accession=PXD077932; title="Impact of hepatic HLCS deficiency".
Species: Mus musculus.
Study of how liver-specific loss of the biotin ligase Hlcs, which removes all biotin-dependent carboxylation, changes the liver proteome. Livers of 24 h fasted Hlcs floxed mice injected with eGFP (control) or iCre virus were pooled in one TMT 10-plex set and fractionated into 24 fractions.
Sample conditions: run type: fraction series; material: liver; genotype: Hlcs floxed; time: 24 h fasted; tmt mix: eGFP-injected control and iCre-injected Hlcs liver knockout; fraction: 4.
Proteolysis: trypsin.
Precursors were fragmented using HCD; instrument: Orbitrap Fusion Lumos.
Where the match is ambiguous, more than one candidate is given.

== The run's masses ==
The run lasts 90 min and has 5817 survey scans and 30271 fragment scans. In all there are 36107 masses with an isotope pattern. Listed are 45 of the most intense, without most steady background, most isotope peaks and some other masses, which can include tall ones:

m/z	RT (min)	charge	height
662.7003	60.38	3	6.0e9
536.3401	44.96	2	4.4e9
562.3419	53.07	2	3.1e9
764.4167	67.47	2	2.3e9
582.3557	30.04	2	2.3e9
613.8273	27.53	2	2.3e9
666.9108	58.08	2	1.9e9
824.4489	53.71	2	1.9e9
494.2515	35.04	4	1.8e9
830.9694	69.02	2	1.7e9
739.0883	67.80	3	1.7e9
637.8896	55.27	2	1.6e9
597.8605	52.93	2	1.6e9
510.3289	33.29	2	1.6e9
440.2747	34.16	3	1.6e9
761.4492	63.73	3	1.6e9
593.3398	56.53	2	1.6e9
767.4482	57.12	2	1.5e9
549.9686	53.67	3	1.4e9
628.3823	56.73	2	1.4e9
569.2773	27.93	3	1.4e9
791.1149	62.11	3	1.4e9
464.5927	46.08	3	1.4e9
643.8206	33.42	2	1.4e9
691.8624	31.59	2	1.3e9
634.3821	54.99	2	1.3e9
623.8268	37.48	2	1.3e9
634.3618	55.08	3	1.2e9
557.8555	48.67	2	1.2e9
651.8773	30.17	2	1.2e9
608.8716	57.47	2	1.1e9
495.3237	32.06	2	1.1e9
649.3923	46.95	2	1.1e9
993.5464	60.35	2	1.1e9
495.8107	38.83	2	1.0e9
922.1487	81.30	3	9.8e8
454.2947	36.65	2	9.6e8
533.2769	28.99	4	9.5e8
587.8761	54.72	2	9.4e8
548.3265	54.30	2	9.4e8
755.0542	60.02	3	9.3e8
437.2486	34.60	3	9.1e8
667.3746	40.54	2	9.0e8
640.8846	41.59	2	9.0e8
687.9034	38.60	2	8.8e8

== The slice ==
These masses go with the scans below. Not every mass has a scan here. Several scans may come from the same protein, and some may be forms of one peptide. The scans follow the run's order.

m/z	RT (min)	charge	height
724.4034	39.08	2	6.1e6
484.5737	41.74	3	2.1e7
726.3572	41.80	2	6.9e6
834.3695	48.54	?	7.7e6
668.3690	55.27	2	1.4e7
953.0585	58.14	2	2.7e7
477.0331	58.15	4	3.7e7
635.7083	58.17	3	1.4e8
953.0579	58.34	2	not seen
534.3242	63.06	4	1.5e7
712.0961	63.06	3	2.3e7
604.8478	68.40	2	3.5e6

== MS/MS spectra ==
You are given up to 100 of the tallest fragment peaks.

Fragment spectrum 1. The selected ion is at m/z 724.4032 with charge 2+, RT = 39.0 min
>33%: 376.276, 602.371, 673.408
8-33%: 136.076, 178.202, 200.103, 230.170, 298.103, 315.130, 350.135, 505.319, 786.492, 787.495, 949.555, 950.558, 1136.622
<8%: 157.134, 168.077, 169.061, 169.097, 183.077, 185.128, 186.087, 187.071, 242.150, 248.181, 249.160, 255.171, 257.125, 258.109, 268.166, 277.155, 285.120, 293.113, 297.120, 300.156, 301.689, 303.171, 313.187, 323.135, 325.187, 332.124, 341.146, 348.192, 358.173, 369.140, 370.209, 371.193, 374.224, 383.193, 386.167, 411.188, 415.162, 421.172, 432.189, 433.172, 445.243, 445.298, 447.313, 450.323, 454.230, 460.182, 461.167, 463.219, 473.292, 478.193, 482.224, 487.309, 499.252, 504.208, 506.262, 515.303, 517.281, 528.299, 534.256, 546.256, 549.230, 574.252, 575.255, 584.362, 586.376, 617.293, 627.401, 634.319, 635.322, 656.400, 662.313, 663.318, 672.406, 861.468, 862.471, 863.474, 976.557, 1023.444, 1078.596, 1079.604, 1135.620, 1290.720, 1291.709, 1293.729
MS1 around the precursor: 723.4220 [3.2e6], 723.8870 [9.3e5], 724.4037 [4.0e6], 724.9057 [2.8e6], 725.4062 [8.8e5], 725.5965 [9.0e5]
Interpretation: LAQGEYIAPEK[TMT6plex]
Certainty: confident
Source protein: Long-chain-fatty-acid--CoA ligase 1 (Acsl1, P41216) (or a close relative)
What each peak is: y3 = 602.37 | y4 = 673.41 | y1 = 376.28 | whole tag = 230.17 | imm. Y = 136.08 | y5 = 786.49 | internal QGE = 315.13 | internal GEY = 350.14 | y6 = 949.56 | y2 = 505.32 | internal AQ = 200.10 | a2 = 157.13 | internal YI-CO = 249.16 | internal QG = 186.09 | b2 = 185.13 | internal YI = 277.16 | b3 = 313.19 | internal QGE-H2O = 297.12 | internal EY = 293.11 | y8 = 1135.62 | internal QGEY = 478.19 | internal YIAP = 445.24 | internal GE-H2O = 169.06 | internal AQG = 257.13 | internal GEYI = 463.22 | b5 = 499.25 | internal YIA = 348.19 | y3-H2O = 584.36 | internal GE = 187.07 | internal AQGE = 386.17 | a6 = 634.32 | y2-H2O = 487.31 | b4 = 370.21 | b6 = 662.31 | b5-NH3 = 482.22 | internal AP = 169.10 | internal GEY-H2O = 332.12 | y7 = 1078.60

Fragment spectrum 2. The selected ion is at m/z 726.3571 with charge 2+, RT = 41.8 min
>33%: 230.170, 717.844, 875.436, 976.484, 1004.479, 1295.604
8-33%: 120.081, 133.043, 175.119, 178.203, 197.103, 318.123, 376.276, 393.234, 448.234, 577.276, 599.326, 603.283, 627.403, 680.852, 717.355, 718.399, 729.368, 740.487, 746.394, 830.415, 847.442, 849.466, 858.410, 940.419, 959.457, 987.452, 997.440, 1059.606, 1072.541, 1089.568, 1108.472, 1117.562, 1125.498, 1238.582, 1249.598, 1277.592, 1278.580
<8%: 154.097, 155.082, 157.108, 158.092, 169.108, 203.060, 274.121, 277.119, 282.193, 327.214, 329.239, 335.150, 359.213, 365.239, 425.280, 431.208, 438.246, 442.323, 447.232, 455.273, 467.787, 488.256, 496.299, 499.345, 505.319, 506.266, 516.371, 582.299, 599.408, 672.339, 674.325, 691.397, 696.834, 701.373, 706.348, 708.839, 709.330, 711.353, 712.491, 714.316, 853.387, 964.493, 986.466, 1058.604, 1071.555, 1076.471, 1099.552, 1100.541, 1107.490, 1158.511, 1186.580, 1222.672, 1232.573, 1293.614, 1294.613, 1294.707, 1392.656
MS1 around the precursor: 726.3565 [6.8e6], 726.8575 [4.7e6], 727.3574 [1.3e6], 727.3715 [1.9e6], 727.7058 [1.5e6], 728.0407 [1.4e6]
Interpretation: RGLQGSFEELC[Carbamidomethyl]R
Certainty: confident
Source protein: Long-chain-fatty-acid--CoA ligase 1 (Acsl1, P41216)
What each peak is: p-NH3(2+) = 717.84 | b9 = 1004.48 | y11 = 1295.60 | a9 = 976.48 | b8 = 875.44 | y1 = 175.12 | y8 = 997.44 | b9-NH3 = 987.45 | y2-NH3 = 318.12 | a10 = 1089.57 | a8 = 847.44 | y3 = 448.23 | b8-NH3 = 858.41 | b10 = 1117.56 | b7 = 746.39 | a11 = 1249.60 | y4 = 577.28 | y9 = 1125.50 | y10 = 1238.58 | imm. C(cam) = 133.04 | b2-NH3 = 197.10 | b6 = 599.33 | a7 = 718.40 | y11-NH3 = 1278.58 | y9-NH3 = 1108.47 | b11 = 1277.59 | b7-NH3 = 729.37 | imm. F = 120.08 | y7 = 940.42 | p-H2O(2+) = 717.36 | y1-H2O = 157.11 | y1-NH3 = 158.09 | b10-NH3 = 1100.54 | y6 = 853.39 | y2 = 335.15 | y3-NH3 = 431.21 | b4 = 455.27 | b9-H2O = 986.47 | b6-NH3 = 582.30 | internal FE = 277.12 | b4-NH3 = 438.25 | y9-H2O = 1107.49 | internal LC[Carbamidomethyl] = 274.12 | b3 = 327.21 | b10-H2O = 1099.55

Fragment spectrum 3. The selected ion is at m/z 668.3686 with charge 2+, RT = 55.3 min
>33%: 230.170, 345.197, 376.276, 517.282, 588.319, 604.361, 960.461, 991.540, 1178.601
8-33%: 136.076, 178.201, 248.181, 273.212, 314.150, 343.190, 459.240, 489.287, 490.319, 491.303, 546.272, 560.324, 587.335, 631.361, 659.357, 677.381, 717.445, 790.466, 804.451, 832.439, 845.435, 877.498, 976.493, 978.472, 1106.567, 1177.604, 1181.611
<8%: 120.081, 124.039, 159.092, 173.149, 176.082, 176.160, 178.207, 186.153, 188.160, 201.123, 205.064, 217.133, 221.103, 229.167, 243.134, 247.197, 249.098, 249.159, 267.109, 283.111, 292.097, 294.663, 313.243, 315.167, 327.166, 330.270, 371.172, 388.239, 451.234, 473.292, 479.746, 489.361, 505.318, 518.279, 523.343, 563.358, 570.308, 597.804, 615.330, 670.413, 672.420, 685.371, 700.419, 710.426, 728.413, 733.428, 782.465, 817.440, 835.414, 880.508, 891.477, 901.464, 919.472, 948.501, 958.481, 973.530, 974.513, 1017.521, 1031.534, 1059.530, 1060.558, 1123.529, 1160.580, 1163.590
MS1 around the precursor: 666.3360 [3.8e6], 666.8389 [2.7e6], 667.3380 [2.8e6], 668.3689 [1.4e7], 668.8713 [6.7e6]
Interpretation: [TMT6plex]-N[Deamidated]NSLWDK[TMT6plex]
Certainty: confident
Source protein: Long-chain-fatty-acid--CoA ligase 1 (Acsl1, P41216)
What each peak is: whole tag = 230.17 | y1 = 376.28 | b1 = 345.20 | y6 = 991.54 | b6 = 960.46 | y3 = 677.38 | b4 = 659.36 | y2 = 491.30 | a4 = 631.36 | b3 = 546.27 | y5 = 877.50 | y4 = 790.47 | b2 = 459.24 | b5 = 845.44 | y6-NH3 = 974.51 | a3 = 518.28 | a5 = 817.44 | y2-H2O = 473.29 | imm. W = 159.09 | y6-H2O = 973.53 | internal NSL = 315.17

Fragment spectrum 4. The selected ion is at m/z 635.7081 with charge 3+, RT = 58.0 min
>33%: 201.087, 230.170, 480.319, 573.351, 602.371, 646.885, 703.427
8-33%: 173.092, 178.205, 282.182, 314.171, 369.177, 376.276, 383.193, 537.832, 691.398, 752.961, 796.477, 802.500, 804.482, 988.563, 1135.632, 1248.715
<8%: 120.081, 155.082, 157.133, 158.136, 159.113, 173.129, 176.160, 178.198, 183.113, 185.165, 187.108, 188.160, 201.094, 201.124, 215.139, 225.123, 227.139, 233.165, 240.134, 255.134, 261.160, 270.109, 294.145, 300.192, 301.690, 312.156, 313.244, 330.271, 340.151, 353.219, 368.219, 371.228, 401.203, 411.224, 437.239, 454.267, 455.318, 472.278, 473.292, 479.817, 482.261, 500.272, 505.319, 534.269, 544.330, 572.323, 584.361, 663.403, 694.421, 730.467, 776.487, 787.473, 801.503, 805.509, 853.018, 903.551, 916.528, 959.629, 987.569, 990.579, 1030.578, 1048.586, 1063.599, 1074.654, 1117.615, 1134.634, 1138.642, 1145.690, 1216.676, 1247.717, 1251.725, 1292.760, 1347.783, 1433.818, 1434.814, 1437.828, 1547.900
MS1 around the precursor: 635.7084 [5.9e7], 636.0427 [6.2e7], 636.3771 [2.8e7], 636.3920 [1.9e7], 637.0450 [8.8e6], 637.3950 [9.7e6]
Interpretation: AELSVIFADK[TMT6plex]PEK[TMT6plex]
Certainty: confident
Source protein: Long-chain-fatty-acid--CoA ligase 1 (Acsl1, P41216)
What each peak is: y4(2+) = 480.32 | y7(2+) = 646.89 | y3 = 602.37 | y8(2+) = 703.43 | whole tag = 230.17 | b2 = 201.09 | y6(2+) = 573.35 | a2 = 173.09 | b4-H2O = 383.19 | y9(2+) = 752.96 | y10(2+) = 796.48 | y1 = 376.28 | y5(2+) = 537.83 | internal FADK[TMT6plex] = 691.40 | internal LSV-H2O = 282.18 | b3 = 314.17 | internal LS = 201.12 | y4 = 959.63 | internal ADK[TMT6plex] = 544.33 | y6 = 1145.69 | b5-H2O = 482.26 | b4 = 401.20 | internal LSV = 300.19 | y5 = 1074.65 | y7 = 1292.76 | internal SV = 187.11 | y11(2+) = 853.02 | y2 = 505.32 | internal SV-CO = 159.11 | internal IF-CO = 233.17 | internal DK[TMT6plex] = 473.29 | internal IF = 261.16 | y3-H2O = 584.36 | imm. F = 120.08 | y10-H2O(2+) = 787.47 | a5 = 472.28 | internal LS-H2O = 183.11 | b5 = 500.27 | internal LS-CO = 173.13 | y3(2+) = 301.69 | internal K[TMT6plex]P = 455.32 | y8-H2O(2+) = 694.42

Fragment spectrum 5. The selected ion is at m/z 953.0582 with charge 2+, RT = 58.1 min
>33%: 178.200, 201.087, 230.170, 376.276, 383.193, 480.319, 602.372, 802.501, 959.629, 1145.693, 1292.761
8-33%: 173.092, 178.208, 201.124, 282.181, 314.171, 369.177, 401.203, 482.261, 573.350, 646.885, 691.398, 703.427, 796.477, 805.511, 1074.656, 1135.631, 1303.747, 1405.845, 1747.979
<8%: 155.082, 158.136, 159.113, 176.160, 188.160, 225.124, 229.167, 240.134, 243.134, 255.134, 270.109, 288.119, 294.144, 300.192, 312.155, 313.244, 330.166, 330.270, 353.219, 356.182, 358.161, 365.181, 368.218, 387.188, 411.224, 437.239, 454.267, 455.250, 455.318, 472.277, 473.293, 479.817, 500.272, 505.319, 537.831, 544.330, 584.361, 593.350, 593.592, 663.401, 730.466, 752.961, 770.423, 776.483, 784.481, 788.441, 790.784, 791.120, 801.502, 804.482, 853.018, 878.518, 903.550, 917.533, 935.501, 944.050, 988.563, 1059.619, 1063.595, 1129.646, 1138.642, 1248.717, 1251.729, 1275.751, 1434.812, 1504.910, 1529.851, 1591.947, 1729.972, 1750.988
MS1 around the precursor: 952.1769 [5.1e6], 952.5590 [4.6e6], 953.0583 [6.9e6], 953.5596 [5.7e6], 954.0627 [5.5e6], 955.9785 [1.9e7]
Same neutral mass as scan 4, in a different charge state and at about the same time. Shared peaks include scan 4's y6, y6(2+), y7, y7(2+), y8(2+), y9(2+), y10(2+) and y11(2+).
Interpretation: AELSVIFADK[TMT6plex]PEK[TMT6plex]
Certainty: confident
Source protein: Long-chain-fatty-acid--CoA ligase 1 (Acsl1, P41216)
What each peak is: y3 = 602.37 | whole tag = 230.17 | y4 = 959.63 | y7 = 1292.76 | b2 = 201.09 | b4-H2O = 383.19 | y6 = 1145.69 | y1 = 376.28 | y8 = 1405.85 | y5 = 1074.66 | b4 = 401.20 | b5-H2O = 482.26 | b3 = 314.17 | y8(2+) = 703.43 | b10 = 1303.75 | y7(2+) = 646.89 | a2 = 173.09 | internal LSV-H2O = 282.18 | internal FADK[TMT6plex] = 691.40 | y10(2+) = 796.48 | internal LS = 201.12 | y6(2+) = 573.35 | y3-H2O = 584.36 | a10 = 1275.75 | internal ELS-H2O = 312.16 | y10 = 1591.95 | internal ADK[TMT6plex] = 544.33 | y9(2+) = 752.96 | y2 = 505.32 | y9 = 1504.91 | internal LSV = 300.19 | b5 = 500.27 | a5 = 472.28 | internal K[TMT6plex]P = 455.32 | y12(2+) = 917.53 | internal DK[TMT6plex] = 473.29 | y11(2+) = 853.02 | internal EL-H2O = 225.12 | b12 = 1529.85 | p-H2O(2+) = 944.05 | internal EL = 243.13 | internal ELS = 330.17

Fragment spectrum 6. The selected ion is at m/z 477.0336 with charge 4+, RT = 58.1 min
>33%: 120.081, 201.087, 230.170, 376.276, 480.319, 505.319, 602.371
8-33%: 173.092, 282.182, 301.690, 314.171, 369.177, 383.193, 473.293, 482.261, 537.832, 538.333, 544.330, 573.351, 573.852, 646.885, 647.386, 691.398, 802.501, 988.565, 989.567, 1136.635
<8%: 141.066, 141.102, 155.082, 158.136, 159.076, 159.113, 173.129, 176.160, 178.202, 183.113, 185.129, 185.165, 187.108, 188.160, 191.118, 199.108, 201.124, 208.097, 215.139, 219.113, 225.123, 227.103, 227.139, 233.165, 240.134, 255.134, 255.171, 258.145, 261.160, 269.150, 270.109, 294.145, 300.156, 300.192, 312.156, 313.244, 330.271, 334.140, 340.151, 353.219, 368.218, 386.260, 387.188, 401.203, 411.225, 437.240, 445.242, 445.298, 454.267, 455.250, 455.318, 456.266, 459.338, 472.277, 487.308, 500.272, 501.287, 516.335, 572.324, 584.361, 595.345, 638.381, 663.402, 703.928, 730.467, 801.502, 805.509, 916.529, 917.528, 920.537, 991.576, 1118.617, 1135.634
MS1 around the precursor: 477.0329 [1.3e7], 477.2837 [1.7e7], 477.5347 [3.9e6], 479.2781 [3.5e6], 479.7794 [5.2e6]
Same neutral mass as scan 4, in a different charge state and at about the same time. Recurring here: scan 4's y1, y2, y3, y3(2+), y4(2+), y5(2+), y6(2+) and y7(2+).
Interpretation: AELSVIFADK[TMT6plex]PEK[TMT6plex]
Certainty: confident
Source protein: Long-chain-fatty-acid--CoA ligase 1 (Acsl1, P41216)
What each peak is: whole tag = 230.17 | imm. F = 120.08 | y3 = 602.37 | y4(2+) = 480.32 | y1 = 376.28 | b2 = 201.09 | y2 = 505.32 | y6(2+)+i = 573.85 | b4-H2O = 383.19 | a2 = 173.09 | y6(2+) = 573.35 | internal ADK[TMT6plex] = 544.33 | y5(2+)+i = 538.33 | y7(2+) = 646.89 | internal LSV-H2O = 282.18 | y5(2+) = 537.83 | internal DK[TMT6plex] = 473.29 | y3(2+) = 301.69 | b5-H2O = 482.26 | b3 = 314.17 | internal FADK[TMT6plex] = 691.40 | b4 = 401.20 | y2-H2O = 487.31 | internal FA-CO = 191.12 | internal SV = 187.11 | internal LS = 201.12 | internal SV-CO = 159.11 | internal LSV = 300.19 | internal PE-CO = 199.11 | b5 = 500.27 | internal FA = 219.11 | internal IF-CO = 233.17 | a5 = 472.28 | internal FAD = 334.14 | y3-H2O = 584.36 | internal DK[TMT6plex]-CO = 445.30 | b6-H2O = 595.35 | internal IF = 261.16 | internal K[TMT6plex]P = 455.32 | internal LS-H2O = 183.11 | internal PE = 227.10 | internal LS-CO = 173.13

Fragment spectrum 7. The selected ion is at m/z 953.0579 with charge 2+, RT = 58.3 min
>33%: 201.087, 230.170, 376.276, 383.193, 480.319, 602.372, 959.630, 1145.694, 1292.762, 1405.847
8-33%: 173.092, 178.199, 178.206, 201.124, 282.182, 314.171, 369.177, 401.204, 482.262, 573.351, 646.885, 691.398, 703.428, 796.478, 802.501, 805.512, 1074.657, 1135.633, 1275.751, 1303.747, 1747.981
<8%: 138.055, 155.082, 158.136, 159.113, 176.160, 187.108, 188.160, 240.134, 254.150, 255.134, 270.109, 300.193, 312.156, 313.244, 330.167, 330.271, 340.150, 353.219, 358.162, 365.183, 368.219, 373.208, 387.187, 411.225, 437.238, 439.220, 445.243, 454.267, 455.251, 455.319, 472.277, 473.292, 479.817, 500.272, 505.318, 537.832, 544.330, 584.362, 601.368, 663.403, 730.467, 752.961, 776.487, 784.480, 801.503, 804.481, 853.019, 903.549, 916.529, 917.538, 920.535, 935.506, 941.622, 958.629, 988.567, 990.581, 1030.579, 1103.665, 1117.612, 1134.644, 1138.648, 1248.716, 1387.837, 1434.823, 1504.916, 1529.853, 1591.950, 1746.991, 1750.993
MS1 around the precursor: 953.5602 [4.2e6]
Same precursor as scan 5 and at about the same time. The peaks in common include that scan's y8, y8(2+), y9, y9(2+), y10, y10(2+), y11(2+) and y12(2+).
Interpretation: AELSVIFADK[TMT6plex]PEK[TMT6plex]
Certainty: confident
Source protein: Long-chain-fatty-acid--CoA ligase 1 (Acsl1, P41216)
What each peak is: y3 = 602.37 | whole tag = 230.17 | y4 = 959.63 | y7 = 1292.76 | b2 = 201.09 | y6 = 1145.69 | b4-H2O = 383.19 | y1 = 376.28 | y8 = 1405.85 | y5 = 1074.66 | b3 = 314.17 | y7(2+) = 646.89 | b5-H2O = 482.26 | b10 = 1303.75 | b4 = 401.20 | a2 = 173.09 | y8(2+) = 703.43 | internal FADK[TMT6plex] = 691.40 | internal LSV-H2O = 282.18 | y6(2+) = 573.35 | y10(2+) = 796.48 | internal LS = 201.12 | a10 = 1275.75 | y11(2+) = 853.02 | a5 = 472.28 | y9(2+) = 752.96 | b5 = 500.27 | y10 = 1591.95 | y3-H2O = 584.36 | y9 = 1504.92 | internal LSV = 300.19 | internal ADK[TMT6plex] = 544.33 | internal DK[TMT6plex] = 473.29 | internal ELS-H2O = 312.16 | y2 = 505.32 | b12 = 1529.85 | y12(2+) = 917.54 | internal SV = 187.11 | a4 = 373.21 | internal SV-CO = 159.11 | internal K[TMT6plex]P = 455.32 | y8-H2O = 1387.84 | internal ELS = 330.17 | y4-H2O = 941.62

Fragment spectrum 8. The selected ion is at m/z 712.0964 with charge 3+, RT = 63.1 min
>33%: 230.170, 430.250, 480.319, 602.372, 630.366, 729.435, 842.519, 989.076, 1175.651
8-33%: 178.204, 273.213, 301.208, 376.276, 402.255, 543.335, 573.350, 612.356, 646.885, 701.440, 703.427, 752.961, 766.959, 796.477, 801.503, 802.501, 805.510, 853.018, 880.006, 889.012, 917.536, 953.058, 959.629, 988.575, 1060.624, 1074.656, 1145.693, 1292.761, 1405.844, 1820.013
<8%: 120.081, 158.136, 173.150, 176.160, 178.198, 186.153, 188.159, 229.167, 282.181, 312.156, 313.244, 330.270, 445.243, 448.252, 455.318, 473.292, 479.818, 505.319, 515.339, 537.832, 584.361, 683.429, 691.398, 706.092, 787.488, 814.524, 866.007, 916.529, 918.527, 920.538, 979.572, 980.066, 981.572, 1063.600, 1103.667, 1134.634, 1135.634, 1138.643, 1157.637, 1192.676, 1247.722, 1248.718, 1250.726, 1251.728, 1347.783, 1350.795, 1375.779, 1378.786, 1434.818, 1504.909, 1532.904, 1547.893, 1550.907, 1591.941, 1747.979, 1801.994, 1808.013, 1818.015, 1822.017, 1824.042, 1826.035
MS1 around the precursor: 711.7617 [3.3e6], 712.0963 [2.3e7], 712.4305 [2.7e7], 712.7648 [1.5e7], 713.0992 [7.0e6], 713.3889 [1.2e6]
Relative to scan 6, the neutral mass is about 229.16 Da heavier. Shared peaks include scan 6's y1, y2, y3, y4(2+), y5(2+), y6(2+) and y7(2+). Moved by the same mass: scan 6's b2 to 430.25, b3 to 543.34, b4 to 630.37, b5 to 729.44.
Interpretation: [TMT6plex]-AELSVIFADK[TMT6plex]PEK[TMT6plex]
Certainty: confident
Source protein: Long-chain-fatty-acid--CoA ligase 1 (Acsl1, P41216)
What each peak is: y4(2+) = 480.32 | whole tag = 230.17 | y3 = 602.37 | b5 = 729.44 | b9 = 1175.65 | b4 = 630.37 | b6 = 842.52 | b2 = 430.25 | y1 = 376.28 | b10(2+) = 766.96 | y4 = 959.63 | b3 = 543.34 | y7 = 1292.76 | y7(2+) = 646.89 | b1 = 301.21 | y6 = 1145.69 | y9(2+) = 752.96 | a5 = 701.44 | b4-H2O = 612.36 | y8(2+) = 703.43 | y5 = 1074.66 | y8 = 1405.84 | b8 = 1060.62 | a1 = 273.21 | y10(2+) = 796.48 | a2 = 402.26 | y12(2+) = 917.54 | y11(2+) = 853.02 | b12(2+) = 880.01 | y6(2+) = 573.35 | p-H2O(3+) = 706.09 | y2 = 505.32 | y5(2+) = 537.83 | a3 = 515.34 | imm. F = 120.08 | y3-H2O = 584.36 | internal FADK[TMT6plex] = 691.40 | a6 = 814.52 | y10 = 1591.94 | y9 = 1504.91 | internal DK[TMT6plex] = 473.29 | b9-H2O = 1157.64 | internal K[TMT6plex]P = 455.32 | b10 = 1532.90

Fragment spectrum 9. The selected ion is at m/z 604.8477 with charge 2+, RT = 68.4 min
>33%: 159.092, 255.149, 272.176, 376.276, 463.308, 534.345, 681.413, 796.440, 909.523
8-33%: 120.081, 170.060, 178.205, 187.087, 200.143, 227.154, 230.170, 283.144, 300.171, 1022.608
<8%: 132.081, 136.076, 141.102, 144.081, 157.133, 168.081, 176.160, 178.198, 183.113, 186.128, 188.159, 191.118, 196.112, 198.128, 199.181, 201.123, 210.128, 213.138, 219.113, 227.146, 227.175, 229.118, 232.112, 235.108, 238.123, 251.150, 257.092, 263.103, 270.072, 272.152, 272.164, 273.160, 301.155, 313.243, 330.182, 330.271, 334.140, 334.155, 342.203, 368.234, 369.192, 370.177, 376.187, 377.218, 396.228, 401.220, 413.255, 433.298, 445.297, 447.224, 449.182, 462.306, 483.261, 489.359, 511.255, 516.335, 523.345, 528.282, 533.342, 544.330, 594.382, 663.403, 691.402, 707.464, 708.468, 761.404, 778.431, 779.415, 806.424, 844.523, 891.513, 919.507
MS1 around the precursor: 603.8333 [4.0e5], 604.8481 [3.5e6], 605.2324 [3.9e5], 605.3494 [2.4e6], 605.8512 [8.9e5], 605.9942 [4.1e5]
Interpretation: WLLDFASK[TMT6plex]
Certainty: confident
Source protein: Long-chain-fatty-acid--CoA ligase 1 (Acsl1, P41216)
What each peak is: a2 = 272.18 | y2 = 463.31 | y4 = 681.41 | y3 = 534.35 | y5 = 796.44 | y6 = 909.52 | imm. W = 159.09 | y1 = 376.28 | b2 = 300.17 | whole tag = 230.17 | imm. F = 120.08 | y7 = 1022.61 | internal LL-CO = 199.18 | internal LLD = 342.20 | internal LD = 229.12 | internal DF-CO = 235.11 | y6-H2O = 891.51 | internal LDF = 376.19 | y3-H2O = 516.34 | internal DF = 263.10 | y5-H2O = 778.43 | y4-H2O = 663.40 | internal DFA = 334.14 | internal LL = 227.18 | b3 = 413.26 | y2-H2O = 445.30 | b4 = 528.28 | internal LD-CO = 201.12 | internal FA-CO = 191.12 | internal FA = 219.11 | y5-NH3 = 779.42 | internal LDFA = 447.22

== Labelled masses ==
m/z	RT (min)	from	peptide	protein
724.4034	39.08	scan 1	LAQGEYIAPEK[TMT6plex]	Acsl1 (or a close relative)
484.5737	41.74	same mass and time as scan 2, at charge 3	RGLQGSFEELC[Carbamidomethyl]R	Acsl1
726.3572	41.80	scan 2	RGLQGSFEELC[Carbamidomethyl]R	Acsl1
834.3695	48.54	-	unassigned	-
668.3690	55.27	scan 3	[TMT6plex]-N[Deamidated]NSLWDK[TMT6plex]	Acsl1
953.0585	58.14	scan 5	AELSVIFADK[TMT6plex]PEK[TMT6plex]	Acsl1
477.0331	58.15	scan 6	AELSVIFADK[TMT6plex]PEK[TMT6plex]	Acsl1
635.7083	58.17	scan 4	AELSVIFADK[TMT6plex]PEK[TMT6plex]	Acsl1
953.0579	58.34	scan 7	AELSVIFADK[TMT6plex]PEK[TMT6plex]	Acsl1
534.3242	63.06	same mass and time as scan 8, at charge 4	[TMT6plex]-AELSVIFADK[TMT6plex]PEK[TMT6plex]	Acsl1
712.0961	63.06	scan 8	[TMT6plex]-AELSVIFADK[TMT6plex]PEK[TMT6plex]	Acsl1
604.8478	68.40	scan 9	WLLDFASK[TMT6plex]	Acsl1

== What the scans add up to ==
- Scans 1, 2, 3, 4, 5, 6, 7, 8 and 9: 5 peptides of Long-chain-fatty-acid--CoA ligase 1 (Acsl1, P41216). These scans cover residues 194-206, 389-396, 409-415, 563-573 and 616-627 of its 699 residues. 1 of the peptides could also come from a close relative.